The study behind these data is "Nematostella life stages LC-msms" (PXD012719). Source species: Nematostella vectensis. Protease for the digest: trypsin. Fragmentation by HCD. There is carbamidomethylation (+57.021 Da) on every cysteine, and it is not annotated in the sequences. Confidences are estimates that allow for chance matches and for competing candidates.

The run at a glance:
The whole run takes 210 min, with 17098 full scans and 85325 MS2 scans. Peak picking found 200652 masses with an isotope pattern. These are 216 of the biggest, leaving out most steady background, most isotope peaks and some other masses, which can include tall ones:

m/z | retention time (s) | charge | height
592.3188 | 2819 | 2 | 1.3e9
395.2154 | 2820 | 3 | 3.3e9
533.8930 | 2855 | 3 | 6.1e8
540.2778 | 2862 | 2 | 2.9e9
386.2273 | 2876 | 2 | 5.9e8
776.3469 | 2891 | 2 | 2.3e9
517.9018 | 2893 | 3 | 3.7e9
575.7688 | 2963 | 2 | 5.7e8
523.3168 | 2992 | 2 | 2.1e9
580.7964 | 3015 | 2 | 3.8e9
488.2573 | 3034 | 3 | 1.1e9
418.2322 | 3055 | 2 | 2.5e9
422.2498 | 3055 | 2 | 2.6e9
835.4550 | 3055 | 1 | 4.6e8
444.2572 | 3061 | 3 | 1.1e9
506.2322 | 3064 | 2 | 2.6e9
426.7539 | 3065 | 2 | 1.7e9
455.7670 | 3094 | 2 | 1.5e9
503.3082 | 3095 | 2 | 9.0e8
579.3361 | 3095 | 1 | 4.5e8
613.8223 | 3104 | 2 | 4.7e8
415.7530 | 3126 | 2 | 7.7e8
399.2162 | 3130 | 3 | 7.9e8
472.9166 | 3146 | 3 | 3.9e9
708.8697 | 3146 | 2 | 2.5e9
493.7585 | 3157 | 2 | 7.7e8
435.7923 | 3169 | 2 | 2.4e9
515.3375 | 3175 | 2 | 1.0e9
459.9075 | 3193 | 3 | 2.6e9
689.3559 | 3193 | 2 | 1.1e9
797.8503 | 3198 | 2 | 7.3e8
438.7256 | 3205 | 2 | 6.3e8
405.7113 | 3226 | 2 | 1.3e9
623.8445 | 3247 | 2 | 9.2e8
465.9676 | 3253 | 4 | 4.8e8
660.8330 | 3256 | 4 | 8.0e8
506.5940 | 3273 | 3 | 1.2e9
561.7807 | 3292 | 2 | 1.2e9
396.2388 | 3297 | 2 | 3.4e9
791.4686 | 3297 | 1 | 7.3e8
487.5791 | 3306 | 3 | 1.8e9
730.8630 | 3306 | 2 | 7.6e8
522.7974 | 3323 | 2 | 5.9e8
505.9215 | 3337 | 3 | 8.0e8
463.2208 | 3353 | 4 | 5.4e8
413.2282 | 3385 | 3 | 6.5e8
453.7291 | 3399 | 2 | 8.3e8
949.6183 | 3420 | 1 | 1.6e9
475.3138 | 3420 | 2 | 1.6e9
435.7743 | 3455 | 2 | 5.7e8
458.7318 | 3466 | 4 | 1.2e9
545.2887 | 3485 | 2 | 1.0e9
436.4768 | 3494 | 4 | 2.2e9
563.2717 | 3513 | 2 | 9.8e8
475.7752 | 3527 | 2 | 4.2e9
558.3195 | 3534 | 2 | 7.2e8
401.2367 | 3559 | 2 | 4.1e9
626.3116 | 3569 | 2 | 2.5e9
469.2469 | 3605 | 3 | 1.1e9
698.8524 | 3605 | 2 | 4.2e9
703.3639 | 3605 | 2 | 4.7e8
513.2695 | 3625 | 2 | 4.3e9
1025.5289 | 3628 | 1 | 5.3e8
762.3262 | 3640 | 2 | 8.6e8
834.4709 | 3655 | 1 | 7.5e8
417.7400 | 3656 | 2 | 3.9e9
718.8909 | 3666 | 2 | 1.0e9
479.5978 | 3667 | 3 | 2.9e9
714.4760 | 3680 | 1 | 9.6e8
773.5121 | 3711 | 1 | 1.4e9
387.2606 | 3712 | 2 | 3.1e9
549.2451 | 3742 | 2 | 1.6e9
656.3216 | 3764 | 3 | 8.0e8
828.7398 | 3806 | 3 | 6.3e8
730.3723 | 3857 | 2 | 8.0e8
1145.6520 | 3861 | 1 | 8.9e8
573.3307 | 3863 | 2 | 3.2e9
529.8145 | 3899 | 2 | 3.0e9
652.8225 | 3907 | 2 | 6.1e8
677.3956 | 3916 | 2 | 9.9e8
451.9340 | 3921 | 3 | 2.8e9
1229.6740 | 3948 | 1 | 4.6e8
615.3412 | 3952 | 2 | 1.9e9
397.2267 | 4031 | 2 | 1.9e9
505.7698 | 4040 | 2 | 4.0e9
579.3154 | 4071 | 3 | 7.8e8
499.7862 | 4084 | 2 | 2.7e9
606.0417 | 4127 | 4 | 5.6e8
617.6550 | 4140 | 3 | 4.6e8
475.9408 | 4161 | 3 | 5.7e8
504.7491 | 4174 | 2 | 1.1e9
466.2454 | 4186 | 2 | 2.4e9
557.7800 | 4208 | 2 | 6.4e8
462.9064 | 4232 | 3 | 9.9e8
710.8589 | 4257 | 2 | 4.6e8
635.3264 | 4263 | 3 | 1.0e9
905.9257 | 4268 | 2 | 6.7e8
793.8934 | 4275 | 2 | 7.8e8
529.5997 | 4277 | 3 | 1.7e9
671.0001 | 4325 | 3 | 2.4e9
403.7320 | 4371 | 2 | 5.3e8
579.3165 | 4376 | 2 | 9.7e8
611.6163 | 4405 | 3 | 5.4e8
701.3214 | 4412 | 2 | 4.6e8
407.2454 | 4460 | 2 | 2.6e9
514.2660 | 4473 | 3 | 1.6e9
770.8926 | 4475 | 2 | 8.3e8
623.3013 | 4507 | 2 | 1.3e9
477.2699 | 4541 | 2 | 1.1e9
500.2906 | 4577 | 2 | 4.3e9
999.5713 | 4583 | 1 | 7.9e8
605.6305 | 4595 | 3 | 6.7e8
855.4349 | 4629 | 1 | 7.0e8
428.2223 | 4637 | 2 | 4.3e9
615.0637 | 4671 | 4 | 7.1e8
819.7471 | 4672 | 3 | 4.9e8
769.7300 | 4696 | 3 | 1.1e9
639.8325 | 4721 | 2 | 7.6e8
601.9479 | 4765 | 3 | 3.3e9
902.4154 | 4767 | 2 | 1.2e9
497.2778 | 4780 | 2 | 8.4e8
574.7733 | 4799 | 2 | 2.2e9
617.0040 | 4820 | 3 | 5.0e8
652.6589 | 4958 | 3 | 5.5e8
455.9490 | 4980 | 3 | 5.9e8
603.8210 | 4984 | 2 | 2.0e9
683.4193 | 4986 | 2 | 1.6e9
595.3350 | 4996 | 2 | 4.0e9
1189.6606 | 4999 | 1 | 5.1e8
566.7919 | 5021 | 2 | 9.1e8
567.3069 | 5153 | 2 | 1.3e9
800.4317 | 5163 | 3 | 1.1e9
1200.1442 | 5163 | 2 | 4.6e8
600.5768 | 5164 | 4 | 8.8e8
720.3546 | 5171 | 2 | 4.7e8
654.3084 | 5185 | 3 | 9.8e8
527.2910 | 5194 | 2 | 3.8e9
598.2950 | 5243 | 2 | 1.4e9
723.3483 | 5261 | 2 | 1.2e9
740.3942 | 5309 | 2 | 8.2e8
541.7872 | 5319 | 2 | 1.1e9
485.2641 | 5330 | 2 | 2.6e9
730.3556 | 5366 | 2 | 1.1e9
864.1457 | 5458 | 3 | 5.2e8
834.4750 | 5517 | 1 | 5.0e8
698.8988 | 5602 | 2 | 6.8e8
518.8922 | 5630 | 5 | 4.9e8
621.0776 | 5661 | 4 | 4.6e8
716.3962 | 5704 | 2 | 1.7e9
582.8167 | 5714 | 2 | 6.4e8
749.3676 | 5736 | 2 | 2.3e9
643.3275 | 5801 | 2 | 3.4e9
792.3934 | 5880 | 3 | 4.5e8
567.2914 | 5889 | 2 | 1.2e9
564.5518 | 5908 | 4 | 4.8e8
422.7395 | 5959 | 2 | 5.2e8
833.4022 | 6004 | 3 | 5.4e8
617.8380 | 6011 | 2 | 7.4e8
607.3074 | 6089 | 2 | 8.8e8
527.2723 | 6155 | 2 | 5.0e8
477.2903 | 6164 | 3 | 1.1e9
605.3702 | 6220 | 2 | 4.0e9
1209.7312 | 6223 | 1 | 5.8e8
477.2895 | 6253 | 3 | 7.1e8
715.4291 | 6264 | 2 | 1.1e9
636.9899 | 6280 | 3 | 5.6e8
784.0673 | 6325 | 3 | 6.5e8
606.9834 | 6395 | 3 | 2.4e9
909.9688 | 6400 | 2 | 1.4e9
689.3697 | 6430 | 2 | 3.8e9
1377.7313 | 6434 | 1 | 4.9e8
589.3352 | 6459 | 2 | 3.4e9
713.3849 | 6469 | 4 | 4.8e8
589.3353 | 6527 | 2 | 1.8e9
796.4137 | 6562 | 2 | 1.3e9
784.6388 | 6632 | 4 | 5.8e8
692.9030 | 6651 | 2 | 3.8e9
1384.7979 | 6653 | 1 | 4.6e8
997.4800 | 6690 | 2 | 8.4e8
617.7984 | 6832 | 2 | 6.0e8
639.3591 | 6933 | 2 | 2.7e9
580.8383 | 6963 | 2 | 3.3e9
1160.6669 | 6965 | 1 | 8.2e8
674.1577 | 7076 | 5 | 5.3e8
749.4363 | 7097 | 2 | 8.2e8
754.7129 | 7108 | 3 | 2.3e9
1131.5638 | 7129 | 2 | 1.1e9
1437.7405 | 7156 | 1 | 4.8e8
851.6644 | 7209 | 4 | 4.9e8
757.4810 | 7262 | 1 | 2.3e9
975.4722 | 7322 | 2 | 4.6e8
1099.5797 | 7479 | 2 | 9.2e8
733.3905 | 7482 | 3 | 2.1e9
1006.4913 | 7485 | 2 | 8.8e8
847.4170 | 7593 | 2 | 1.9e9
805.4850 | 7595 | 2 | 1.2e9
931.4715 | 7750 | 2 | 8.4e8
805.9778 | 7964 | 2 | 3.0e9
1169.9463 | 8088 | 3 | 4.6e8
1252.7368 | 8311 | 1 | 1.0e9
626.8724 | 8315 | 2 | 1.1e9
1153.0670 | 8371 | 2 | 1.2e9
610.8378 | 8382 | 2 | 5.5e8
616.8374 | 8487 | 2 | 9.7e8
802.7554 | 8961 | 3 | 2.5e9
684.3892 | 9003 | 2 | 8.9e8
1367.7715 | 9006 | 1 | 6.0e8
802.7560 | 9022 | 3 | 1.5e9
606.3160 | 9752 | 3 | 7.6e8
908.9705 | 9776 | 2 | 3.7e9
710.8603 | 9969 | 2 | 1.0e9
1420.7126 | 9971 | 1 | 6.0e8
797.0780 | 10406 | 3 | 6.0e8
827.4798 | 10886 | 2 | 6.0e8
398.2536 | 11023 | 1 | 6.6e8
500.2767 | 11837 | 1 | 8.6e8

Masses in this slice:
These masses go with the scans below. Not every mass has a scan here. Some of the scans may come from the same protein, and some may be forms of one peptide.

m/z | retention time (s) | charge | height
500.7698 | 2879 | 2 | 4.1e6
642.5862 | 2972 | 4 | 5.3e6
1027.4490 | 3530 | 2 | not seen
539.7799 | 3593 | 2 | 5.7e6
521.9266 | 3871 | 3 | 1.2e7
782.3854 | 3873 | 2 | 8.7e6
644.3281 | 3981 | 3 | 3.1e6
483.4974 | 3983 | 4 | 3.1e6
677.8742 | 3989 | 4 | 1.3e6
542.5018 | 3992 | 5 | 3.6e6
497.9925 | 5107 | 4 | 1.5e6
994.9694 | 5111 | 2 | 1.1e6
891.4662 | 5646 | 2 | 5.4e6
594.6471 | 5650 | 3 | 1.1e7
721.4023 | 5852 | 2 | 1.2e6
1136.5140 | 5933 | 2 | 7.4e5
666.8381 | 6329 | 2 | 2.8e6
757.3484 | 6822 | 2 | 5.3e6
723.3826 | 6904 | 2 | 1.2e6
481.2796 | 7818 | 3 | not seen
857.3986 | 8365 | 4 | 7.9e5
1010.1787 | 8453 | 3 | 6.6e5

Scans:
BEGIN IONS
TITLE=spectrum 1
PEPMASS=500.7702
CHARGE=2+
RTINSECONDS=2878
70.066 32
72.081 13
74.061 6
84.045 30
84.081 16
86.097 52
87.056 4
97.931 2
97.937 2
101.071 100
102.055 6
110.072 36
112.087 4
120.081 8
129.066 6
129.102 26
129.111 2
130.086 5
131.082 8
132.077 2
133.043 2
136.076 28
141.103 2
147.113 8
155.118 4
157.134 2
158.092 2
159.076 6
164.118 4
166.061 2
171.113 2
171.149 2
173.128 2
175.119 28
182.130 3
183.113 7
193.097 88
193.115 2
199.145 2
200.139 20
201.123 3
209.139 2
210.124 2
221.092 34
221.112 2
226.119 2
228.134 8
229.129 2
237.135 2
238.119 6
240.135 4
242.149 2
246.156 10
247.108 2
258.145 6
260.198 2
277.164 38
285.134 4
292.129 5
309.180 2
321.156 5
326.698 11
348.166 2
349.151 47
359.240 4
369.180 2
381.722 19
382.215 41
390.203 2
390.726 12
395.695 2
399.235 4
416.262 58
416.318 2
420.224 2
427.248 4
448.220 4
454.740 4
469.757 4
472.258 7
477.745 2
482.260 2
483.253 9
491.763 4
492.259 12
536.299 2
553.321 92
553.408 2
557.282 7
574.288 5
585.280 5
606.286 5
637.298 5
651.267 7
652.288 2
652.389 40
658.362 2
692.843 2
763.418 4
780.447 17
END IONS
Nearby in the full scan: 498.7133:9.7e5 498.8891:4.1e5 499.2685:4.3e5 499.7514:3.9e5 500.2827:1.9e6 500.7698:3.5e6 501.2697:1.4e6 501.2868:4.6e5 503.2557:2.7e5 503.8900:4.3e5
Peak annotations: y(1) (175.12) | y(2) (246.16) | y(3) (359.24) | y(4) (416.26) | y(5) (553.32) | y(5)++ (277.16) | y(6) (652.39) | y(6)++ (326.70) | y(7) (780.45) | y(7)++ (390.73) | y(8)++ (472.26) | b(2) (221.09) | b(3) (349.15) | b(4) (448.22) | b(5) (585.28) | y(1)-NH3 (158.09) | y(2)-NH3 (229.13) | y(4)-NH3 (399.24) | y(5)-NH3 (536.30) | y(7)-NH3 (763.42) | y(7)-NH3++ (382.22) | a(2) (193.10) | a(3) (321.16) | a(4) (420.22) | a(5) (557.28) | prec-H2O++ (491.76) | prec-NH3++ (492.26) | int GI (171.11) | int QV-CO (200.14) | int VH-CO (209.14) | int QV (228.13) | int VH (237.14) | int GIA (242.15) | int YQ (292.13) | Imm-V (72.08) | Imm-Q-NH3 (84.05) | Imm-L/I (86.10) | Imm-Q (101.07) | Imm-H (110.07) | Imm-R-NH3 (112.09) | Imm-Y (136.08)
Assignment: GYQVHGIAR
Chance of being right: 0.99
Source protein: GDP-mannose 4,6-dehydratase (NEMVEDRAFT_v1g248392, A7T0R9)

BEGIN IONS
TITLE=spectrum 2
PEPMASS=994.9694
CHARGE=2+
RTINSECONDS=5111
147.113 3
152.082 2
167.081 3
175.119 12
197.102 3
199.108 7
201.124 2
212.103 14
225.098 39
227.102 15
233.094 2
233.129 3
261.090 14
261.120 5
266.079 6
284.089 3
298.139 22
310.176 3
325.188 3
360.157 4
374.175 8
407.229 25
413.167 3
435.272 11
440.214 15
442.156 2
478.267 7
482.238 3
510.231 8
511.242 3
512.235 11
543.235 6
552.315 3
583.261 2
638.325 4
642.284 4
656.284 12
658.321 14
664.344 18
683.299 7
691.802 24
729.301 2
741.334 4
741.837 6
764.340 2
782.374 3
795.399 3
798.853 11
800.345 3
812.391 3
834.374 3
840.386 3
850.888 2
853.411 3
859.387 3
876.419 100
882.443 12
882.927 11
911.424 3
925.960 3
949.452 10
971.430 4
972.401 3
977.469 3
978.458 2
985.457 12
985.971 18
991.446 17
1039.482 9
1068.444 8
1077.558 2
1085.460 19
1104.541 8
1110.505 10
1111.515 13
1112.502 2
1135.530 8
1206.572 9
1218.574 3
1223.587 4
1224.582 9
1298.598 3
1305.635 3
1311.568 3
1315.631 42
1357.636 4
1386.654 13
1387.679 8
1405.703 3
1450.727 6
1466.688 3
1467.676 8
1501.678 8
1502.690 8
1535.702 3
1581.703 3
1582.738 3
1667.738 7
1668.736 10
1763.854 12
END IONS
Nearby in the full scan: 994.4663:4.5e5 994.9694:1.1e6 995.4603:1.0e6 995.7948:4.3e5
Peak annotations: y(1) (147.11) | y(2) (310.18) | y(3) (407.23) | y(4) (478.27) | y(7) (812.39) | y(8) (949.45) | y(9) (1135.53) | y(10) (1206.57) | y(11) (1305.64) | y(15) (1763.85) | y(15)++ (882.44) | y(16)++ (925.96) | b(2) (225.10) | b(7) (782.37) | b(8) (853.41) | b(9) (1039.48) | b(14) (1581.70) | y(12)-NH3 (1387.68) | y(13)-NH3 (1502.69) | b(9)-H2O++ (511.24) | a(2) (197.10) | prec-H2O++ (985.46) | prec-NH3++ (985.97) | int PFD (360.16)
Assignment: HSPFDVVAWHGNYAPYK with an M+1 precursor
Chance of being right: 0.90
Source protein: Homogentisate 1,2-dioxygenase (NEMVEDRAFT_v1g239778, A7RPG9)

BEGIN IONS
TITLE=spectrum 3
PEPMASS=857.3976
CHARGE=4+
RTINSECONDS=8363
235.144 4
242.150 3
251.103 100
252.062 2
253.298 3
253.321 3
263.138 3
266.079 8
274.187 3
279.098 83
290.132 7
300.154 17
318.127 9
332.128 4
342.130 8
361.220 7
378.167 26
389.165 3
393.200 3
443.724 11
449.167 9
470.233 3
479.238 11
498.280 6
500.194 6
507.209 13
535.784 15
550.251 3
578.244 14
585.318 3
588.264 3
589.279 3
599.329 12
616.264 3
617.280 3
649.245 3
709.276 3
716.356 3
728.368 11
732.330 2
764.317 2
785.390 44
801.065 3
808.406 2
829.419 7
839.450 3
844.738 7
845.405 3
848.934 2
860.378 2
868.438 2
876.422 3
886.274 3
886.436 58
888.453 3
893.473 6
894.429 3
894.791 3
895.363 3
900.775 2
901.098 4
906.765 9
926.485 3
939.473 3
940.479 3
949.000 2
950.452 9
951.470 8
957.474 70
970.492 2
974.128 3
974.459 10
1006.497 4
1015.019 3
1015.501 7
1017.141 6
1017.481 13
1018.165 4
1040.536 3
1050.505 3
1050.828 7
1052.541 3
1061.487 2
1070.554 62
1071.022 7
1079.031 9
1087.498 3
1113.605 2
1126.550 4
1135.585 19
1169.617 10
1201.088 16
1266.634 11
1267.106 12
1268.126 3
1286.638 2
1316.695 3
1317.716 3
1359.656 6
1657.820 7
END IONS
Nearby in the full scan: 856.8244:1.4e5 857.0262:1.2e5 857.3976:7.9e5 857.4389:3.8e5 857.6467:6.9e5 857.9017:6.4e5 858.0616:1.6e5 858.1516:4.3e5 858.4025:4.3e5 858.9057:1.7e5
Peak annotations: y(2) (274.19) | y(3) (361.22) | y(4) (498.28) | y(5) (599.33) | y(6) (728.37) | y(7) (785.39) | y(7)++ (393.20) | y(8) (886.44) | y(8)++ (443.72) | y(9) (957.47) | y(9)++ (479.24) | y(10) (1070.55) | y(10)++ (535.78) | y(11) (1169.62) | y(11)++ (585.32) | y(12) (1316.70) | y(13)++ (716.36) | y(15) (1657.82) | y(15)++ (829.42) | y(16)++ (893.47) | y(18)++ (1015.02) | y(19)++ (1079.03) | y(20)++ (1135.59) | y(21)++ (1201.09) | y(21)+++ (801.07) | y(22)++ (1266.63) | y(22)+++ (844.74) | y(23)++ (1359.66) | y(23)+++ (906.77) | y(24)+++ (950.45) | y(25)+++ (974.13) | y(26)+++ (1017.14) | b(2) (279.10) | b(3) (378.17) | b(4) (507.21) | b(5) (578.24) | b(6) (709.28) | b(7) (895.36) | y(8)-H2O (868.44) | y(9)-H2O (939.47) | y(9)-H2O++ (470.23) | y(10)-H2O (1052.54) | y(18)-NH3++ (1006.50) | y(20)-H2O++ (1126.55) | a(2) (251.10) | a(5) (550.25) | int YV-CO (235.14) | int LQ (242.15) | int YV (263.14) | int MW-CO (290.13) | int VEA (300.15) | int MW (318.13) | int EAM (332.13) | int PED (342.13) | int AMW (389.17) | int MWM (449.17) | int PEDFV (588.26) | y(9)-H2O isotope (940.48) | y(25)+++ isotope (974.46) | y(26)+++ isotope (1017.48)
Assignment: DYVEAMWMMLQQDKPEDFVIATGETHSVR
Chance of being right: 0.99
Source protein: GDP-mannose 4,6-dehydratase (NEMVEDRAFT_v1g248392, A7T0R9)

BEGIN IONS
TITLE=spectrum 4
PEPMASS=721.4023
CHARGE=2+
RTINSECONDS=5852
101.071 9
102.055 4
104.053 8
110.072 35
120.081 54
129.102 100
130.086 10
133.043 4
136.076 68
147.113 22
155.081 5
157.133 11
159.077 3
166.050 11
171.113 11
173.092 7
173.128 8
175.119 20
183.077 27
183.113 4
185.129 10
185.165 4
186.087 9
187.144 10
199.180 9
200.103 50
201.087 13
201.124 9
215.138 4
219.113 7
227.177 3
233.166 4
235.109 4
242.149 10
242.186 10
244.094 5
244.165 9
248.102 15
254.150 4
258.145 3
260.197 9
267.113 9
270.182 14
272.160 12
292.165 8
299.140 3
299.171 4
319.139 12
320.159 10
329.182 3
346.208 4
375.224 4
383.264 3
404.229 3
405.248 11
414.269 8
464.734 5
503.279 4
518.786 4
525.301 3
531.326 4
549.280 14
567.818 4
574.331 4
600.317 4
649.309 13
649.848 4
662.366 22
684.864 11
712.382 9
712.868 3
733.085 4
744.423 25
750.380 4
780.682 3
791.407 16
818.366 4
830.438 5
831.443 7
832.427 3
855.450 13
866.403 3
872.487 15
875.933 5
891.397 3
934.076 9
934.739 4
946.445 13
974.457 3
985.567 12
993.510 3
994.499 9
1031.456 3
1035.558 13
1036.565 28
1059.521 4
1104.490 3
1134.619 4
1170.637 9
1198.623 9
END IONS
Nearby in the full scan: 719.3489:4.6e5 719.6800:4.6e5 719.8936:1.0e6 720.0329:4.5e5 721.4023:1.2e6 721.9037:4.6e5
Peak annotations: y(1) (147.11) | y(2) (260.20) | y(3) (375.22) | y(4) (503.28) | y(7) (744.42) | y(8) (872.49) | y(9) (985.57) | y(11) (1170.64) | b(2) (159.08) | b(3) (272.16) | b(4) (329.18) | y(1)-H2O (129.10) | y(1)-NH3 (130.09) | y(2)-H2O (242.19) | y(8)-NH3 (855.45) | y(13)-NH3++ (662.37) | b(3)-H2O (254.15) | a(3) (244.17) | Imm-Q (101.07)
Assignment: TGLGQLQGALQDIK
Chance of being right: 0.99
Source protein: Uncharacterized protein (NEMVEDRAFT_v1g10193, A7SSX1)

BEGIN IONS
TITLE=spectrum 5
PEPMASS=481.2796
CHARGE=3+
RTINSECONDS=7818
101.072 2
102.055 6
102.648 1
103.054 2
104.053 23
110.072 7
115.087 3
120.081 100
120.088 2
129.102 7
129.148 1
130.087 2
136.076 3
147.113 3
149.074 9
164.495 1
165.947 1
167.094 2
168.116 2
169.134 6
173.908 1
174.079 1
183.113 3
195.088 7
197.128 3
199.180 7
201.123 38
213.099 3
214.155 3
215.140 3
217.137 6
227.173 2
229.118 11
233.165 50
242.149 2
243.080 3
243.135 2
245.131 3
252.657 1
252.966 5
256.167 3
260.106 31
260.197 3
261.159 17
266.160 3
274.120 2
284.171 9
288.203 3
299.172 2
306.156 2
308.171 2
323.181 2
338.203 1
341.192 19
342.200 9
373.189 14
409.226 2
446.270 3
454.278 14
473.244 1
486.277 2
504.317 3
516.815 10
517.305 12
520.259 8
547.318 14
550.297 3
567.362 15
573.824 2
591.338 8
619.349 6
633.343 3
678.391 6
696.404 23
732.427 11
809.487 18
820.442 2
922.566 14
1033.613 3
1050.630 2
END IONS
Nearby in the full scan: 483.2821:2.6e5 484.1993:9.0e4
Peak annotations: y(1) (147.11) | y(2) (284.17) | y(3) (341.19) | y(4) (454.28) | y(5) (567.36) | y(6) (696.40) | y(7) (809.49) | y(8) (922.57) | y(9) (1050.63) | y(10)++ (591.34) | b(2) (261.16) | b(4) (520.26) | b(5) (633.34) | y(1)-H2O (129.10) | y(1)-NH3 (130.09) | y(2)-H2O (266.16) | y(3)-H2O (323.18) | y(6)-H2O (678.39) | y(9)-NH3 (1033.61) | y(9)-H2O++ (516.82) | y(9)-NH3++ (517.31) | a(2) (233.17) | int GH-CO (167.09) | int GH (195.09) | int IL-CO (199.18) | int QI-CO (214.16) | int LE-CO (215.14) | int LM-CO (217.14) | int IL (227.17) | int QI (242.15) | int LE (243.14) | int LM (245.13) | int MQ (260.11) | int IGH (308.17) | int LMQ (373.19) | int LMQI (486.28) | Imm-Q (101.07) | Imm-E (102.06) | Imm-M (104.05) | Imm-H (110.07) | Imm-F (120.08)
Assignment: FLMQILELIGHK
Chance of being right: 0.99
Source protein: N-alpha-acetyltransferase 40 (NEMVEDRAFT_v1g233638, A7SV95)

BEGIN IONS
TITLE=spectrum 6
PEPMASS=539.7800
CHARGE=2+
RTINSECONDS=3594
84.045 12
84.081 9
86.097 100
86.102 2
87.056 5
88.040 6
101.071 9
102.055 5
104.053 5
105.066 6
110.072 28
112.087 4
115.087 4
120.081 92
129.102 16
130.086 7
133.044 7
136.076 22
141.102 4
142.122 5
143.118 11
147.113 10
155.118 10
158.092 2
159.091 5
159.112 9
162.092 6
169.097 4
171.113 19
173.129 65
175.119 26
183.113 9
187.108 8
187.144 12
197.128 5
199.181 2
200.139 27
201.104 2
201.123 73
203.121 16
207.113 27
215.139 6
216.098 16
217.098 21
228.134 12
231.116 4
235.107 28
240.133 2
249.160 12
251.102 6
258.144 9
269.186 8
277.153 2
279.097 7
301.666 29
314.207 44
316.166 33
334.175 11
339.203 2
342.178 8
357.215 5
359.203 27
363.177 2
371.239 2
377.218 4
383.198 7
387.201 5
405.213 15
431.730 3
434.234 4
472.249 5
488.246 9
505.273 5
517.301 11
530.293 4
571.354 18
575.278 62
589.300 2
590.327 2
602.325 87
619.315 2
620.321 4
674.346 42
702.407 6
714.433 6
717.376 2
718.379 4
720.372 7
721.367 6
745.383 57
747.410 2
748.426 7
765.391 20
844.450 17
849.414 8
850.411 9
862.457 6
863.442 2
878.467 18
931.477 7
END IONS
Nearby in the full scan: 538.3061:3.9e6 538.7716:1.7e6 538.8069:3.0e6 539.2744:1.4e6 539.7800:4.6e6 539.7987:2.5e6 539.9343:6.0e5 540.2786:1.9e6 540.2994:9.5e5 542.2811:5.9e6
Peak annotations: y(1) (175.12) | y(3) (359.20) | y(4) (488.25) | y(5) (575.28) | y(6) (674.35) | y(7) (745.38) | y(8) (844.45) | y(9) (931.48) | b(2) (235.11) | b(3) (334.18) | b(4) (405.21) | y(1)-NH3 (158.09) | y(3)-NH3 (342.18) | b(2)-H2O (217.10) | b(3)-H2O (316.17) | b(4)-H2O (387.20) | a(2) (207.11) | a(4) (377.22) | int SVA-H2O (240.13) | int SVA (258.14) | int SVAV (357.22) | Imm-E-H2O (84.05) | Imm-E (102.06) | Imm-R-NH3 (112.09) | Imm-F (120.08)
Assignment: FSVAVSEPSR
Chance of being right: 0.99
Source protein: Homogentisate 1,2-dioxygenase (NEMVEDRAFT_v1g239778, A7RPG9)

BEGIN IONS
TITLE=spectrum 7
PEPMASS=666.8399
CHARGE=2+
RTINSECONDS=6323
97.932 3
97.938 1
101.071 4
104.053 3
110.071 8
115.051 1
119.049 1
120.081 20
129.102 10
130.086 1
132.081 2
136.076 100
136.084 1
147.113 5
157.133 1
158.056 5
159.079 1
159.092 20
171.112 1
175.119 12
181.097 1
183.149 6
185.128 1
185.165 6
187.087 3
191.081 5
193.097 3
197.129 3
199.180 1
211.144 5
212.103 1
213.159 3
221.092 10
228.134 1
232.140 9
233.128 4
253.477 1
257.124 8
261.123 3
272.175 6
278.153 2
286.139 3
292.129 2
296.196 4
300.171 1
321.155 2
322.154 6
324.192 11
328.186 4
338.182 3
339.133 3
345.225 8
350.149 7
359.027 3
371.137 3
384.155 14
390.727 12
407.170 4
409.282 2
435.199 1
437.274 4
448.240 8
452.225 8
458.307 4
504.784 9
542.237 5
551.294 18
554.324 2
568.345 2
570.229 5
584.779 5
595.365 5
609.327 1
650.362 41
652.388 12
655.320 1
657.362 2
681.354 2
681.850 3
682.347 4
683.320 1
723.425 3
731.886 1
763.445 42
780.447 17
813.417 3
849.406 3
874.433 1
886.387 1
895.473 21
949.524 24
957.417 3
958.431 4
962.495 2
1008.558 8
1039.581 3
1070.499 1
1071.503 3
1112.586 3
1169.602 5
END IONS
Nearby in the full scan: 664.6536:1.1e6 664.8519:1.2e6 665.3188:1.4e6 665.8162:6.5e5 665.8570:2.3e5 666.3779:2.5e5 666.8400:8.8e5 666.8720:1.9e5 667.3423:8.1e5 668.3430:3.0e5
Peak annotations: y(1) (175.12) | y(2) (338.18) | y(3) (452.23) | y(4) (551.29) | y(5) (650.36) | y(6) (763.45) | y(7) (949.52) | y(8) (1112.59) | y(9) (1169.60) | b(2) (221.09) | b(3) (384.16) | b(4) (570.23) | b(5) (683.32) | y(2)-NH3 (321.16) | y(3)-NH3 (435.20) | a(2) (193.10) | a(4) (542.24) | a(5) (655.32) | int IV-CO (185.17) | int IV (213.16) | int WI-CO (272.18) | int WI (300.17) | int YW-CO (322.15) | int YW (350.15) | int GYW (407.17) | Imm-Y (136.08) | Imm-W (159.09)
Assignment: YGYWIVVNYR
Chance of being right: 0.99
Source protein: GDP-mannose 4,6-dehydratase (NEMVEDRAFT_v1g248392, A7T0R9)

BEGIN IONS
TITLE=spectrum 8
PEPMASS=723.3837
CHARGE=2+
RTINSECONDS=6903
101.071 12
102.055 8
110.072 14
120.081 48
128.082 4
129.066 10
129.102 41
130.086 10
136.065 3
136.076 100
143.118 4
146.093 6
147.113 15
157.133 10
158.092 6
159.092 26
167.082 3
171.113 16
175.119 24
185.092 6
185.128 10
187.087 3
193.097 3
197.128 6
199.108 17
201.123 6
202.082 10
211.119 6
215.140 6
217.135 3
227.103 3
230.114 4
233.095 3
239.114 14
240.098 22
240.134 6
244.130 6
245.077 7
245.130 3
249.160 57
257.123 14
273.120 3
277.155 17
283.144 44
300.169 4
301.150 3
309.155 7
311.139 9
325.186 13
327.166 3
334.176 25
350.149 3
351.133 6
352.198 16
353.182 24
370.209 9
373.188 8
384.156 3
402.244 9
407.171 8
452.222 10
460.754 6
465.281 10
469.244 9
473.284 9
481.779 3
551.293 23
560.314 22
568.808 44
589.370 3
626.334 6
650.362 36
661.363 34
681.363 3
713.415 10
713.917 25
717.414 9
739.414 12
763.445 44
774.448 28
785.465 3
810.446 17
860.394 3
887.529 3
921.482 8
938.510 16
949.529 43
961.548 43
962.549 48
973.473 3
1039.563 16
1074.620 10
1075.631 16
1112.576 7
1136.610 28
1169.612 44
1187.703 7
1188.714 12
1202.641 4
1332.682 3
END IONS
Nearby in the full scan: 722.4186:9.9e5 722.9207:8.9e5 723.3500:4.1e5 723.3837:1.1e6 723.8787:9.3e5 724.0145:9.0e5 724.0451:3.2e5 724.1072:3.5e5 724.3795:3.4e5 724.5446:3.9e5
Relative to scan 7, the neutral mass is about 113.09 Da heavier. The peaks in common include scan 7's y(1), y(3), y(4), y(5), y(6), y(7), y(8) and y(9). Moved by the same mass: that scan's b(2) to 334.18 (b(3) here).
Peak annotations: y(1) (175.12) | y(3) (452.22) | y(4) (551.29) | y(5) (650.36) | y(6) (763.45) | y(7) (949.53) | y(8) (1112.58) | y(9) (1169.61) | y(10) (1332.68) | b(2) (277.16) | b(3) (334.18) | y(1)-NH3 (158.09) | a(2) (249.16) | int YGY (384.16) | int GYW (407.17) | Imm-Y (136.08) | Imm-W (159.09)
Assignment: LYGYWIVVNYR
Chance of being right: 0.99
Source protein: GDP-mannose 4,6-dehydratase (NEMVEDRAFT_v1g248392, A7T0R9)

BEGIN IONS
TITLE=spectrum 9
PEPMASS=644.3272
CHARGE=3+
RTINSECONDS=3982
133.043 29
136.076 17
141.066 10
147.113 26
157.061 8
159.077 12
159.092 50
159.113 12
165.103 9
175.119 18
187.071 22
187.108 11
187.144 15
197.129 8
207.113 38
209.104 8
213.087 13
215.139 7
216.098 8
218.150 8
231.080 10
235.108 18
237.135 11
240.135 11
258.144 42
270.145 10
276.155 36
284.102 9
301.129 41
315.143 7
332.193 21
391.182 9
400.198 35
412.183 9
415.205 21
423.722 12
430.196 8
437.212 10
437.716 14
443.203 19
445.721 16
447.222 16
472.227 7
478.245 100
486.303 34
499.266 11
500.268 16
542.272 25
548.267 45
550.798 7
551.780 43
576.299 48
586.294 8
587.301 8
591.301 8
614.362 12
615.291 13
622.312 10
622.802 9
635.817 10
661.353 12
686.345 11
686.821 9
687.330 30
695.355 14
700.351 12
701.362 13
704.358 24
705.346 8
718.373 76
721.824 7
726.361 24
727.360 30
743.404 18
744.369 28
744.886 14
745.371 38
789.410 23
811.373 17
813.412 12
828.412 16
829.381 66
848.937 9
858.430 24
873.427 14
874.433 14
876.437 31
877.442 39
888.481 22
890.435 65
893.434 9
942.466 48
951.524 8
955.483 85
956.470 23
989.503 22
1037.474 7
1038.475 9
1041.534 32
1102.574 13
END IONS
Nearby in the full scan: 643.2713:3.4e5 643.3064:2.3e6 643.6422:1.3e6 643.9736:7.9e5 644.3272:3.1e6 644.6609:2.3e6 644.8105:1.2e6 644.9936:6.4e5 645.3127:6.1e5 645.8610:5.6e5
Peak annotations: y(1) (147.11) | y(2) (276.16) | y(3) (391.18) | y(5) (576.30) | y(6) (704.36) | y(7) (890.44) | y(7)++ (445.72) | y(8) (989.50) | y(12)++ (695.36) | y(13)++ (744.89) | y(14)++ (813.41) | y(15)++ (848.94) | b(2) (235.11) | b(4) (443.20) | b(5) (542.27) | b(8) (829.38) | b(9) (942.47) | b(10) (1041.53) | b(15)++ (828.41) | y(2)-H2O (258.14) | y(6)-H2O (686.35) | y(6)-NH3 (687.33) | y(7)-NH3++ (437.21) | b(8)-H2O (811.37) | a(2) (207.11) | a(4) (415.21) | int GKDE (430.20) | Imm-W (159.09)
Assignment: SFAHVGTEIVWQGKDEK
Chance of being right: 0.99
Source protein: GDP-mannose 4,6-dehydratase (NEMVEDRAFT_v1g248392, A7T0R9)
Apparently also in the isolation window: YHVVSGTFCSAGLTDNAK/3 at m/z 642.97, with y(2) (218.15) | b(2) (301.13) | y(3) (332.19) | b(3) (400.20) | y(4) (447.22) | b(4) (499.27) | y(5) (548.27) | b(5) (586.29) | y(6) (661.35) | y(7) (718.37) | b(7) (744.37) | y(8) (789.41) | y(9) (876.44)

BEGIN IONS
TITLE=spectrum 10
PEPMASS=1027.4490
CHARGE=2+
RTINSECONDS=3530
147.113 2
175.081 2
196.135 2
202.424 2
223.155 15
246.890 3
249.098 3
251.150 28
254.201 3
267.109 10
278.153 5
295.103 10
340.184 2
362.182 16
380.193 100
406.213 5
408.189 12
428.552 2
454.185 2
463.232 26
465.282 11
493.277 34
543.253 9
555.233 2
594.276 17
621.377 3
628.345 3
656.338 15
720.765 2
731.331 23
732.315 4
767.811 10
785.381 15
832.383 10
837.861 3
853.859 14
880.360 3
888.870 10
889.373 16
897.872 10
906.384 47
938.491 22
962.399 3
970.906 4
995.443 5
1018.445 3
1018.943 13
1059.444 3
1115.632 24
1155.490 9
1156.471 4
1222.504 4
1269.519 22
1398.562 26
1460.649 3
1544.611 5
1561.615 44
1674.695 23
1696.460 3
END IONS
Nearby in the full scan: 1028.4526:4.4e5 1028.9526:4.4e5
Peak annotations: y(1) (147.11) | y(2) (278.15) | y(4) (406.21) | y(5) (463.23) | y(6) (594.28) | y(7) (731.33) | y(8) (832.38) | y(9) (995.44) | y(10) (1155.49) | y(11) (1269.52) | y(12) (1398.56) | y(13) (1561.62) | y(14) (1674.70) | y(14)++ (837.86) | y(15)++ (906.38) | y(16)++ (970.91) | b(3) (380.19) | b(4) (493.28) | b(5) (656.34) | b(6) (785.38) | b(8) (1059.44) | b(9) (1222.50) | b(15)++ (888.87) | y(13)-NH3 (1544.61) | y(15)-NH3++ (897.87) | y(16)-NH3++ (962.40) | b(3)-H2O (362.18) | b(15)-NH3++ (880.36) | a(4) (465.28) | a(5) (628.35) | prec-H2O++ (1018.45) | prec-NH3++ (1018.94) | int HL-CO (223.16) | int EH-H2O (249.10) | int HL (251.15) | int EH (267.11) | int EHLY (543.25) | b(15)++ isotope (889.37)
Assignment: IEHLYENCYTHMGGAMK
Chance of being right: 0.99
Source protein: GDP-mannose 4,6-dehydratase (NEMVEDRAFT_v1g248392, A7T0R9)

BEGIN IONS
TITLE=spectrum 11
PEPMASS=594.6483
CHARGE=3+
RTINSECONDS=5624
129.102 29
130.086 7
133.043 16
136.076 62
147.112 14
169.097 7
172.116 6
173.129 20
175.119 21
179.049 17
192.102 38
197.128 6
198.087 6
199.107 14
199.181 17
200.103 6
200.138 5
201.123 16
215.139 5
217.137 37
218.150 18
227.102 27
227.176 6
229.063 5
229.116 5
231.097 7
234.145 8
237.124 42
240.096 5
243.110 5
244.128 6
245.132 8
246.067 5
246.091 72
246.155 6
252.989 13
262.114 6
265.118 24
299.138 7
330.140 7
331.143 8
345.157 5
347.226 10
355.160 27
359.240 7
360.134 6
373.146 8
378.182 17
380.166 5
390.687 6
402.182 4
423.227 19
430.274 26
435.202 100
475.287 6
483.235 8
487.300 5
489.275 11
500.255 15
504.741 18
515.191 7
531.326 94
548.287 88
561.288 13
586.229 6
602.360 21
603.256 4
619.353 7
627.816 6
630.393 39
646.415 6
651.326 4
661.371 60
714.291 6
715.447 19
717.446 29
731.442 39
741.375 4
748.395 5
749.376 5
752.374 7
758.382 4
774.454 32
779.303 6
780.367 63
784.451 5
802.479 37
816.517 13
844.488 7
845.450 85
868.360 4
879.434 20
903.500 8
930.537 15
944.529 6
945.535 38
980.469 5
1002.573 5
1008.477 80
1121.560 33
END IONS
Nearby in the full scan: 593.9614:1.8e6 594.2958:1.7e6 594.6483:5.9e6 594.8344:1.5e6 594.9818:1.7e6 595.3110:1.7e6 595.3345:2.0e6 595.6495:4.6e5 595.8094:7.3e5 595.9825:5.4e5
Peak annotations: y(1) (147.11) | y(2) (218.15) | y(3) (378.18) | y(4) (435.20) | y(5) (548.29) | y(6) (661.37) | y(7) (774.45) | y(8) (903.50) | y(9) (1002.57) | b(3) (483.24) | b(5) (651.33) | b(6) (780.37) | b(6)++ (390.69) | b(7) (879.43) | b(8) (1008.48) | b(8)++ (504.74) | b(9) (1121.56) | b(9)++ (561.29) | y(1)-H2O (129.10) | y(1)-NH3 (130.09) | y(2)-H2O (200.14) | y(2)-NH3 (201.12) | a(2) (299.14) | a(6) (752.37) | int LGC (331.14) | int LGCA (402.18) | Imm-C(cam) (133.04) | Imm-Y (136.08)
Assignment: YYRPAEVELLLGCAK
Chance of being right: 0.99
Source protein: GDP-mannose 4,6-dehydratase (NEMVEDRAFT_v1g248392, A7T0R9)
Apparently also in the isolation window: YTPEQCAQATVTALAR/3 at m/z 593.96, with y(1) (175.12) | y(2) (246.16) | b(2) (265.12) | y(3) (359.24) | y(4) (430.27) | y(5) (531.33) | y(6) (630.39) | y(7) (731.44) | b(6) (779.30) | y(8) (802.48) | y(9) (930.54)

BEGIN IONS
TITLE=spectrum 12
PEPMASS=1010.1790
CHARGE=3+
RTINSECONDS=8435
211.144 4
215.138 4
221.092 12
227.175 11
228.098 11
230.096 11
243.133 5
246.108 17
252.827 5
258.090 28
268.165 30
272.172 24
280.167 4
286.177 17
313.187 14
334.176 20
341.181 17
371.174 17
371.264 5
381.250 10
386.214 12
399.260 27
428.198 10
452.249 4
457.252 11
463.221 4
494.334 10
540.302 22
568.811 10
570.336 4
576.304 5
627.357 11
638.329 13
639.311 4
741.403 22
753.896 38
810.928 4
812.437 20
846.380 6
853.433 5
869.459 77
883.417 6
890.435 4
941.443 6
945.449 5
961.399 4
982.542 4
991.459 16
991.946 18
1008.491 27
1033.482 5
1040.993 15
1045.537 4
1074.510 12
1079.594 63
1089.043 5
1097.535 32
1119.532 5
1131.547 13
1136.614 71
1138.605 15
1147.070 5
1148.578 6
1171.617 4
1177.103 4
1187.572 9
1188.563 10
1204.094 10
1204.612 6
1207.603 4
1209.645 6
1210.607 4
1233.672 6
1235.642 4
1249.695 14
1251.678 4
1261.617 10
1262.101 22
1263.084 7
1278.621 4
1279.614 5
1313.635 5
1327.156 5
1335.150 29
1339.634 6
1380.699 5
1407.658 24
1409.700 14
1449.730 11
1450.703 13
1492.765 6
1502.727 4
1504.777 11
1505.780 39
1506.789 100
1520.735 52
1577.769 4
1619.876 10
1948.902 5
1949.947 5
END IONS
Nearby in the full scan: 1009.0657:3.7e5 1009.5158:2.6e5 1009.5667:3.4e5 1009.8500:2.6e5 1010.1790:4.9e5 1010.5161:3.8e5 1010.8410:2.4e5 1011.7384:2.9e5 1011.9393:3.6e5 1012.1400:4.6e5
Peak annotations: y(2) (272.17) | y(3) (386.21) | y(4) (457.25) | y(5) (570.34) | y(6) (627.36) | y(7) (741.40) | y(8) (812.44) | y(9) (869.46) | y(10) (982.54) | y(11) (1079.59) | y(11)++ (540.30) | y(12) (1136.61) | y(12)++ (568.81) | y(13) (1249.70) | y(15) (1506.79) | y(15)++ (753.90) | y(16) (1619.88) | y(20)++ (1045.54) | b(2) (221.09) | b(3) (334.18) | b(5) (576.30) | b(10) (1131.55) | b(11) (1278.62) | b(12) (1407.66) | b(13) (1520.74) | b(13)-H2O (1502.73) | int LP (211.14) | int LE-CO (215.14) | int IL (227.18) | int PC-CO (230.10) | int LE (243.13) | int PC (258.09) | int LGP (268.17) | int LPC (371.17) | int LGPI (381.25) | int PCLG (428.20) | int PCLGPI (638.33) | b(11) isotope (1279.61)
Assignment: GYILEVFDGHFELPCLGPIGANGLANPR with an M+2 precursor
Chance of being right: 0.99
Source protein: Homogentisate 1,2-dioxygenase (NEMVEDRAFT_v1g239778, A7RPG9)

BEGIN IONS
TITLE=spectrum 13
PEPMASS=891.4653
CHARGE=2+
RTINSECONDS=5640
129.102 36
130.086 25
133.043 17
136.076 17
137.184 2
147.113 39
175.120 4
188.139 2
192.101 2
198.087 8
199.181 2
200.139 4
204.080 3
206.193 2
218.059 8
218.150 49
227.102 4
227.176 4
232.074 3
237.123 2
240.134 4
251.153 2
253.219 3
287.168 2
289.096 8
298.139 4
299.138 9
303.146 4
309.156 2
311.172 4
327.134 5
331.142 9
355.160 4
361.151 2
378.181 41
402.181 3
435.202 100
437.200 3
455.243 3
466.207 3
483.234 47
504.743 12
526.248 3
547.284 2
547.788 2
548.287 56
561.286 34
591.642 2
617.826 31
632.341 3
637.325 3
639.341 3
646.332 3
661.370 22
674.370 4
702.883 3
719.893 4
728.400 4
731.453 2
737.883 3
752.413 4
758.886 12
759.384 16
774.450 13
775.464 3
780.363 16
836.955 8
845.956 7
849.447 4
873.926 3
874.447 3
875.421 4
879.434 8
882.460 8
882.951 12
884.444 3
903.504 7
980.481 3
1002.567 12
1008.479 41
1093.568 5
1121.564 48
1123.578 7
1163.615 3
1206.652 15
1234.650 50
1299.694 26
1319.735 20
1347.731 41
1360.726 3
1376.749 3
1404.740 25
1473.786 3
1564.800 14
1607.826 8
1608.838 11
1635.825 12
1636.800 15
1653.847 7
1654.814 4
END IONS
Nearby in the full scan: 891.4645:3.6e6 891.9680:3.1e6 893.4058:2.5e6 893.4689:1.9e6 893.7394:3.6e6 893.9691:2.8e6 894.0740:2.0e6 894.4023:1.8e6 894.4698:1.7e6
Same neutral mass as scan 11, at another charge and at about the same time. Shared peaks include scan 11's y(2), y(3), y(4), y(5), y(6), y(7), y(8) and y(9).
Peak annotations: y(1) (147.11) | y(2) (218.15) | y(3) (378.18) | y(4) (435.20) | y(5) (548.29) | y(6) (661.37) | y(7) (774.45) | y(8) (903.50) | y(9) (1002.57) | y(12) (1299.69) | y(13)++ (728.40) | b(2) (327.13) | b(3) (483.23) | b(6) (780.36) | b(7) (879.43) | b(8) (1008.48) | b(8)++ (504.74) | b(9) (1121.56) | b(9)++ (561.29) | b(10) (1234.65) | b(10)++ (617.83) | b(11) (1347.73) | b(11)++ (674.37) | b(12) (1404.74) | b(12)++ (702.88) | b(13) (1564.80) | b(14) (1635.83) | y(1)-H2O (129.10) | y(1)-NH3 (130.09) | y(2)-H2O (200.14) | y(3)-NH3 (361.15) | y(13)-NH3++ (719.89) | b(3)-NH3 (466.21) | a(2) (299.14) | a(3) (455.24) | a(8) (980.48) | a(9) (1093.57) | a(10) (1206.65) | a(11) (1319.74) | a(12) (1376.75) | a(14) (1607.83) | prec-H2O++ (882.46) | prec-NH3++ (882.95) | int LL-CO (199.18) | int CA-CO (204.08) | int GC (218.06) | int LL (227.18) | int CA (232.07) | int GCA (289.10) | int PAE (298.14) | int LGC (331.14) | int LGCA (402.18) | int PAEVE (526.25) | Imm-C(cam) (133.04) | Imm-Y (136.08) | a(14) isotope (1608.84)
Assignment: YYRPAEVELLLGCAK
Chance of being right: 0.99
Source protein: GDP-mannose 4,6-dehydratase (NEMVEDRAFT_v1g248392, A7T0R9)

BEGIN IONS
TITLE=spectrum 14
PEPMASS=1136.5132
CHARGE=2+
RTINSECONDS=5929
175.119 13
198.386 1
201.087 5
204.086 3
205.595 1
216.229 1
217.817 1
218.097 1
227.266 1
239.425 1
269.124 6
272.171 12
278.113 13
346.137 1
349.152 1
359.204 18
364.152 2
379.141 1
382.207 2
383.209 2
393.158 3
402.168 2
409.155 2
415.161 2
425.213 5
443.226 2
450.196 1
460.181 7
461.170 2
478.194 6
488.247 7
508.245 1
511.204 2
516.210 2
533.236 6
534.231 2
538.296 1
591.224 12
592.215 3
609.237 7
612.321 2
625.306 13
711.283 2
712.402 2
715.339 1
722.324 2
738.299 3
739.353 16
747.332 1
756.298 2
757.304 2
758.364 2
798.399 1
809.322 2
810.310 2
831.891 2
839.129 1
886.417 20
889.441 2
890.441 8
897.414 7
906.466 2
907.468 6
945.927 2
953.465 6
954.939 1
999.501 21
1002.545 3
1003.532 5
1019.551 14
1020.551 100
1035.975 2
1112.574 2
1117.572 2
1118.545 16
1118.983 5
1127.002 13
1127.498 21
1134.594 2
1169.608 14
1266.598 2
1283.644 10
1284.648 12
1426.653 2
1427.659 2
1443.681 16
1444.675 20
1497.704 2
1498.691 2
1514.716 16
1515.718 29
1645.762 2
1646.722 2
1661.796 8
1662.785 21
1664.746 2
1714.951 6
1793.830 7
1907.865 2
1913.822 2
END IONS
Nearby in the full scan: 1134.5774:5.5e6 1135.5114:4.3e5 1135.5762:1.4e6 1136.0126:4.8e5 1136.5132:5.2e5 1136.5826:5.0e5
Peak annotations: y(1) (175.12) | y(2) (272.17) | y(3) (359.20) | y(4) (488.25) | y(5) (625.31) | y(6) (739.35) | y(7) (886.42) | y(8) (999.50) | y(9) (1112.57) | y(10) (1169.61) | y(11) (1284.65) | y(12) (1444.68) | y(13) (1515.72) | y(13)++ (758.36) | y(14) (1662.79) | y(14)++ (831.89) | y(15) (1793.83) | y(15)++ (897.41) | y(16) (1907.87) | y(17)++ (1035.98) | b(2) (201.09) | b(3) (364.15) | b(4) (478.19) | b(5) (609.24) | b(6) (756.30) | b(14) (1646.72) | y(6)-NH3 (722.32) | y(11)-H2O (1266.60) | y(12)-H2O (1426.65) | y(12)-NH3 (1427.66) | y(13)-H2O (1497.70) | y(13)-NH3 (1498.69) | y(14)-NH3 (1645.76) | y(16)-NH3++ (945.93) | b(3)-H2O (346.14) | b(4)-H2O (460.18) | b(4)-NH3 (461.17) | b(5)-H2O (591.22) | b(5)-NH3 (592.22) | b(6)-H2O (738.30) | b(7)-H2O (809.32) | b(7)-NH3 (810.31) | prec-H2O++ (1127.00) | prec-NH3++ (1127.50) | int YN (278.11) | int AYN (349.15) | int NMF (393.16) | int YNM (409.16) | b(6) isotope (757.30)
Assignment: EAYNMFACN[Deamidated]GILFNHESPR with an M+1 precursor
Chance of being right: 0.90
Source protein: GDP-mannose 4,6-dehydratase (NEMVEDRAFT_v1g248392, A7T0R9)

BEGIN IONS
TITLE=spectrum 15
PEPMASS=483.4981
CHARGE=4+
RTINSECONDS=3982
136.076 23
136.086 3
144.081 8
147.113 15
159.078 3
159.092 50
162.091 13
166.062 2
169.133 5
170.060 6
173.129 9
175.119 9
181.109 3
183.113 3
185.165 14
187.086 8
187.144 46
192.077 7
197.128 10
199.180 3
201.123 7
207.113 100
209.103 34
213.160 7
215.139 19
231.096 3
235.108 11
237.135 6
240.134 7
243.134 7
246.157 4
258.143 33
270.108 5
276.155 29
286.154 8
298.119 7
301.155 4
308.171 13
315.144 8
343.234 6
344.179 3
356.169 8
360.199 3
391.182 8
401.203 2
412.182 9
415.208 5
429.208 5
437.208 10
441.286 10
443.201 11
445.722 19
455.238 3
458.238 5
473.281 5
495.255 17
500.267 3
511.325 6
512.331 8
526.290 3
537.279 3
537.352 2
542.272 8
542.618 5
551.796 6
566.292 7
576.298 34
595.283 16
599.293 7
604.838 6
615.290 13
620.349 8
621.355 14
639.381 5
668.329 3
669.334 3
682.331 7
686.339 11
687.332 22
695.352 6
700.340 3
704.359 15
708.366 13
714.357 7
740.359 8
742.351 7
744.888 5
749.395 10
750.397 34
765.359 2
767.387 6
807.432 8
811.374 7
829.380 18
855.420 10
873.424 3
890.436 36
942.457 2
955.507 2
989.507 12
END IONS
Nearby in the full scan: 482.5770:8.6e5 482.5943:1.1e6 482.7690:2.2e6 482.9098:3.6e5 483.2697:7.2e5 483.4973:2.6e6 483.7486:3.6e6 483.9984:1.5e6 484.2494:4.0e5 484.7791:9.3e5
Same neutral mass as scan 9, in a different charge state and at about the same time. Recurring here: that scan's y(3), y(5), y(6), y(7), y(7)++, y(8), y(12)++ and y(13)++.
Peak annotations: y(1) (147.11) | y(2) (276.16) | y(3) (391.18) | y(5) (576.30) | y(6) (704.36) | y(7) (890.44) | y(7)++ (445.72) | y(8) (989.51) | y(8)++ (495.26) | y(9)++ (551.80) | y(12)++ (695.35) | y(13)++ (744.89) | y(14)+++ (542.62) | y(15)+++ (566.29) | b(2) (235.11) | b(4) (443.20) | b(5) (542.27) | b(6) (599.29) | b(7) (700.34) | b(8) (829.38) | y(2)-H2O (258.14) | y(3)-H2O++ (187.09) | y(6)-H2O (686.34) | y(6)-NH3 (687.33) | y(7)-NH3++ (437.21) | b(7)-H2O (682.33) | b(8)-H2O (811.37) | b(12)-H2O++ (669.33) | a(2) (207.11) | a(4) (415.21) | int GT (159.08) | int AH-CO (181.11) | int IV-CO (185.17) | int AH (209.10) | int IV (213.16) | int EI-CO (215.14) | int TE (231.10) | int HV (237.14) | int EI (243.13) | int VW (286.15) | int AHV (308.17) | int WQ (315.14) | int TEI (344.18) | int FAH (356.17) | int GTEI (401.20) | int QGKD (429.21) | int FAHV (455.24) | Imm-W (159.09)
Assignment: SFAHVGTEIVWQGKDEK
Chance of being right: 0.99
Source protein: GDP-mannose 4,6-dehydratase (NEMVEDRAFT_v1g248392, A7T0R9)

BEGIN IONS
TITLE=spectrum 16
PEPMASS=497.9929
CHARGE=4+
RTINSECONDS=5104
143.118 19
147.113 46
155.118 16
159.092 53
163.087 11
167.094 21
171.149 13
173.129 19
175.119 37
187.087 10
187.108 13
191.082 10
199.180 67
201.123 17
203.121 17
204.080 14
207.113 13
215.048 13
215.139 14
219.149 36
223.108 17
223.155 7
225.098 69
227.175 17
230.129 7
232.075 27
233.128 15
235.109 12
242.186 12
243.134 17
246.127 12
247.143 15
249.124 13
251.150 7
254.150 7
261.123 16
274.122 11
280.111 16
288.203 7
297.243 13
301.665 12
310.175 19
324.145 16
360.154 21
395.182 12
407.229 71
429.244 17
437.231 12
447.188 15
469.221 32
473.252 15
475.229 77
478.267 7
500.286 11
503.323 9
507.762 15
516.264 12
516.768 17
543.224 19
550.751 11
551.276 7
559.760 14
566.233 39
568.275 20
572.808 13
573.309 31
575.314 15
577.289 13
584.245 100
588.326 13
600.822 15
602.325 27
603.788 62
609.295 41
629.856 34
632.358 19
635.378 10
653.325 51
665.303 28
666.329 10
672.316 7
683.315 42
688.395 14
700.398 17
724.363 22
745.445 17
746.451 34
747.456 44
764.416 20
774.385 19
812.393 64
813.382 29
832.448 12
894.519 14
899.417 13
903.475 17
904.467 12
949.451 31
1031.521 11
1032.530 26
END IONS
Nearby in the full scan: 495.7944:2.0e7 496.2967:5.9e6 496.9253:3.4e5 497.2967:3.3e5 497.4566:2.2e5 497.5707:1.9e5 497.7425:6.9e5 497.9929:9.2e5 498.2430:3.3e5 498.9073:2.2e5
Peak annotations: y(1) (147.11) | y(2) (310.18) | y(3) (407.23) | y(4) (478.27) | y(7) (812.39) | y(8) (949.45) | y(8)++ (475.23) | y(9)++ (568.28) | y(10)++ (603.79) | y(11)++ (653.33) | b(2) (225.10) | b(4) (469.22) | b(5) (584.25) | b(6) (683.32) | y(9)-NH3++ (559.76) | b(5)-H2O (566.23) | b(6)-H2O (665.30) | int PFD (360.15) | int AWH (395.18) | int SPFD (447.19) | Imm-W (159.09)
Assignment: HSPFDVVAWHGNYAPYK with an M+1 precursor
Chance of being right: 0.99
Source protein: Homogentisate 1,2-dioxygenase (NEMVEDRAFT_v1g239778, A7RPG9)

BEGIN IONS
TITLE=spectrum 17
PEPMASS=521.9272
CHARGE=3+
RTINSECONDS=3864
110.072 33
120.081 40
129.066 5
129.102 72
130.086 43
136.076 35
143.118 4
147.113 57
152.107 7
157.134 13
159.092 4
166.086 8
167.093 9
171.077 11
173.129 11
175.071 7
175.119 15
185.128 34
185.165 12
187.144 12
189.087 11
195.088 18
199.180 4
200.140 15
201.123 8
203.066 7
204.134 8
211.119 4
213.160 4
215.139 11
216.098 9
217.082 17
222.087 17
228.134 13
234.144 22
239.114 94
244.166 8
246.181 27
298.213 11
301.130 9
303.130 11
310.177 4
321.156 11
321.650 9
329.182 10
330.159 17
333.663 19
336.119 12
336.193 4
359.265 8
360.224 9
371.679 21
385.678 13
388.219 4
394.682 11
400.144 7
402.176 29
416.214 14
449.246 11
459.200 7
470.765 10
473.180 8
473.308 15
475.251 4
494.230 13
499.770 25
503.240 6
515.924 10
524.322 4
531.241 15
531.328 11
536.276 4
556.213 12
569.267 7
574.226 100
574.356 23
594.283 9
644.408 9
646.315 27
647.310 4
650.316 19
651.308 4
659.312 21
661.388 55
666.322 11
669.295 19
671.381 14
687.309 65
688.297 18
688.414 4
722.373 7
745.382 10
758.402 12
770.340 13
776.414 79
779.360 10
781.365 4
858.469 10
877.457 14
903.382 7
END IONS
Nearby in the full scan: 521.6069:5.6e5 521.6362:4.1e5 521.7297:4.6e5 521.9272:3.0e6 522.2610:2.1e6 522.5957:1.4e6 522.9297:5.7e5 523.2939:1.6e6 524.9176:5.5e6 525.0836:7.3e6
Peak annotations: y(1) (147.11) | y(2) (246.18) | y(3) (359.27) | y(4) (473.31) | y(5) (574.36) | y(6) (661.39) | y(7) (776.41) | y(8) (877.46) | b(2) (239.11) | b(3) (402.18) | b(4) (459.20) | b(5) (574.23) | b(6) (687.31) | b(7)++ (394.68) | b(8) (903.38) | y(1)-H2O (129.10) | y(1)-NH3 (130.09) | y(7)-H2O (758.40) | b(5)-H2O (556.21) | b(6)-H2O (669.30) | b(7)-H2O (770.34) | b(7)-H2O++ (385.68) | a(2) (211.12) | a(6) (659.31) | prec-H2O+++ (515.92) | int ST-H2O (171.08) | int DS-CO (175.07) | int LV-CO (185.17) | int LT-CO (187.14) | int ST (189.09) | int NL-CO (200.14) | int DS (203.07) | int LV (213.16) | int LT (215.14) | int TN (216.10) | int TD (217.08) | int NL (228.13) | int HY (301.13) | int STN (303.13) | int TNL (329.18) | int YGD (336.12) | int STNL (416.21) | int HYGD (473.18) | Imm-H (110.07) | Imm-Y (136.08)
Assignment: THYGDLTDSTNLVK
Chance of being right: 0.99
Source protein: GDP-mannose 4,6-dehydratase (NEMVEDRAFT_v1g248392, A7T0R9)

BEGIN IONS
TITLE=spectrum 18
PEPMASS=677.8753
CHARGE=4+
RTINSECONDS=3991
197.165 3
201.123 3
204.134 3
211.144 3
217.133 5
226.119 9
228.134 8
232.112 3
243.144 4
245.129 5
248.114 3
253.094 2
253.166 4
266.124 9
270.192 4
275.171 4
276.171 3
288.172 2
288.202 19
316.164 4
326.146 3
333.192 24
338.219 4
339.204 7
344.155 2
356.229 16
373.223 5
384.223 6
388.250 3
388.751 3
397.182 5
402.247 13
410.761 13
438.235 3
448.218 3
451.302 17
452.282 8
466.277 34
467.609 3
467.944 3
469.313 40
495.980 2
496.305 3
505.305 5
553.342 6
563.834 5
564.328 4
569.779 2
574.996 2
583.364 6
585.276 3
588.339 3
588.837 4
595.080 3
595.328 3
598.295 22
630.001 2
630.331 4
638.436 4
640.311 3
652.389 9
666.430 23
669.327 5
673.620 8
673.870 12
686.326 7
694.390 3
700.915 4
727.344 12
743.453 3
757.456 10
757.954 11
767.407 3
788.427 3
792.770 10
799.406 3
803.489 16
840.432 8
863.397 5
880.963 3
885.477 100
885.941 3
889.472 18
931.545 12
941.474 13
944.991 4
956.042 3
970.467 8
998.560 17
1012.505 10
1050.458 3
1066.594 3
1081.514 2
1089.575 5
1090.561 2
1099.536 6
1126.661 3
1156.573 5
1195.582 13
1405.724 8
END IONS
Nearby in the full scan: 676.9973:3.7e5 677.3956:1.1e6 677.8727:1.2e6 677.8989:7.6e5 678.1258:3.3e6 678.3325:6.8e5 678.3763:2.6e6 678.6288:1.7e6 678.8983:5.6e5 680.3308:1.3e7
Peak annotations: y(2) (333.19) | y(3) (448.22) | y(4) (585.28) | y(5) (686.33) | y(6) (799.41) | y(8) (970.47) | y(10) (1195.58) | y(10)++ (598.30) | y(12) (1405.72) | y(13)++ (767.41) | y(15)++ (889.47) | b(2) (270.19) | b(5) (553.34) | b(6) (666.43) | b(7) (803.49) | b(7)++ (402.25) | b(8) (931.55) | b(8)++ (466.28) | b(10)++ (588.34) | b(11)++ (652.39) | b(12)++ (700.92) | b(12)+++ (467.61) | b(13)++ (757.46) | b(13)+++ (505.31) | b(21)+++ (792.77) | y(2)-NH3 (316.16) | y(9)-NH3 (1081.51) | y(15)-NH3++ (880.96) | y(16)-NH3++ (944.99) | b(2)-NH3 (253.17) | a(6) (638.44) | prec-NH3++++ (673.62) | int IPQ (339.20) | int PFK (373.22) | int PQGN (397.18) | int PFKPI (583.36) | b(12)+++ isotope (467.94) | b(10)++ isotope (588.84) | prec-NH3++++ isotope (673.87) | b(13)++ isotope (757.95)
Assignment: IRPSVIHQPFKPIPQGNLTHDWK
Chance of being right: 0.99
Source protein: Homogentisate 1,2-dioxygenase (NEMVEDRAFT_v1g239778, A7RPG9)

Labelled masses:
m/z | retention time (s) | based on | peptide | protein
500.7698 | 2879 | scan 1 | GYQVHGIAR | GDP-mannose 4,6-dehydratase (A7T0R9)
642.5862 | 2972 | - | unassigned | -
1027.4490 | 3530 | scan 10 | IEHLYENCYTHMGGAMK | GDP-mannose 4,6-dehydratase (A7T0R9)
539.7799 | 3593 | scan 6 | FSVAVSEPSR | Homogentisate 1,2-dioxygenase (A7RPG9)
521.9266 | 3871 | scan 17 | THYGDLTDSTNLVK | GDP-mannose 4,6-dehydratase (A7T0R9)
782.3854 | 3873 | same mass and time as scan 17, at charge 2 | THYGDLTDSTNLVK | GDP-mannose 4,6-dehydratase (A7T0R9)
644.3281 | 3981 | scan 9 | SFAHVGTEIVWQGKDEK | GDP-mannose 4,6-dehydratase (A7T0R9)
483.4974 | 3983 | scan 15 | SFAHVGTEIVWQGKDEK | GDP-mannose 4,6-dehydratase (A7T0R9)
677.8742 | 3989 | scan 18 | IRPSVIHQPFKPIPQGNLTHDWK | Homogentisate 1,2-dioxygenase (A7RPG9)
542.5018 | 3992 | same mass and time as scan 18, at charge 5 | IRPSVIHQPFKPIPQGNLTHDWK | Homogentisate 1,2-dioxygenase (A7RPG9)
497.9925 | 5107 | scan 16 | HSPFDVVAWHGNYAPYK with an M+1 precursor | Homogentisate 1,2-dioxygenase (A7RPG9)
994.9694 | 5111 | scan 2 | HSPFDVVAWHGNYAPYK with an M+1 precursor | Homogentisate 1,2-dioxygenase (A7RPG9)
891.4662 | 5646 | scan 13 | YYRPAEVELLLGCAK | GDP-mannose 4,6-dehydratase (A7T0R9)
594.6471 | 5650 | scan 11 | YYRPAEVELLLGCAK | GDP-mannose 4,6-dehydratase (A7T0R9)
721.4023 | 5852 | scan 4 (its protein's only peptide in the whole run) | TGLGQLQGALQDIK | Uncharacterized protein (A7SSX1) (rests on one peptide)
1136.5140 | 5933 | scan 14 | EAYNMFACN[Deamidated]GILFNHESPR with an M+1 precursor | GDP-mannose 4,6-dehydratase (A7T0R9)
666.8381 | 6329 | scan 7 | YGYWIVVNYR | GDP-mannose 4,6-dehydratase (A7T0R9)
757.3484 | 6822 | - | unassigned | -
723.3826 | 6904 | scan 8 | LYGYWIVVNYR | GDP-mannose 4,6-dehydratase (A7T0R9)
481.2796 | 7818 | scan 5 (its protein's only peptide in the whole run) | FLMQILELIGHK | N-alpha-acetyltransferase 40 (A7SV95) (rests on one peptide)
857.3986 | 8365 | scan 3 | DYVEAMWMMLQQDKPEDFVIATGETHSVR | GDP-mannose 4,6-dehydratase (A7T0R9)
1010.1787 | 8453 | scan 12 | GYILEVFDGHFELPCLGPIGANGLANPR with an M+2 precursor | Homogentisate 1,2-dioxygenase (A7RPG9)

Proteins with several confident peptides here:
- Scans 1, 3, 7, 8, 9, 10, 11, 13, 14, 15 and 17: 9 peptides of GDP-mannose 4,6-dehydratase (NEMVEDRAFT_v1g248392, A7T0R9). These scans cover residues 33-41, 51-81, 170-199, 240-268, 274-290 and 309-323 of its 358 residues.
- Scans 2, 6, 12, 16 and 18: 4 peptides of Homogentisate 1,2-dioxygenase (NEMVEDRAFT_v1g239778, A7RPG9). These scans cover residues 62-84, 185-222 and 256-272 of its 435 residues.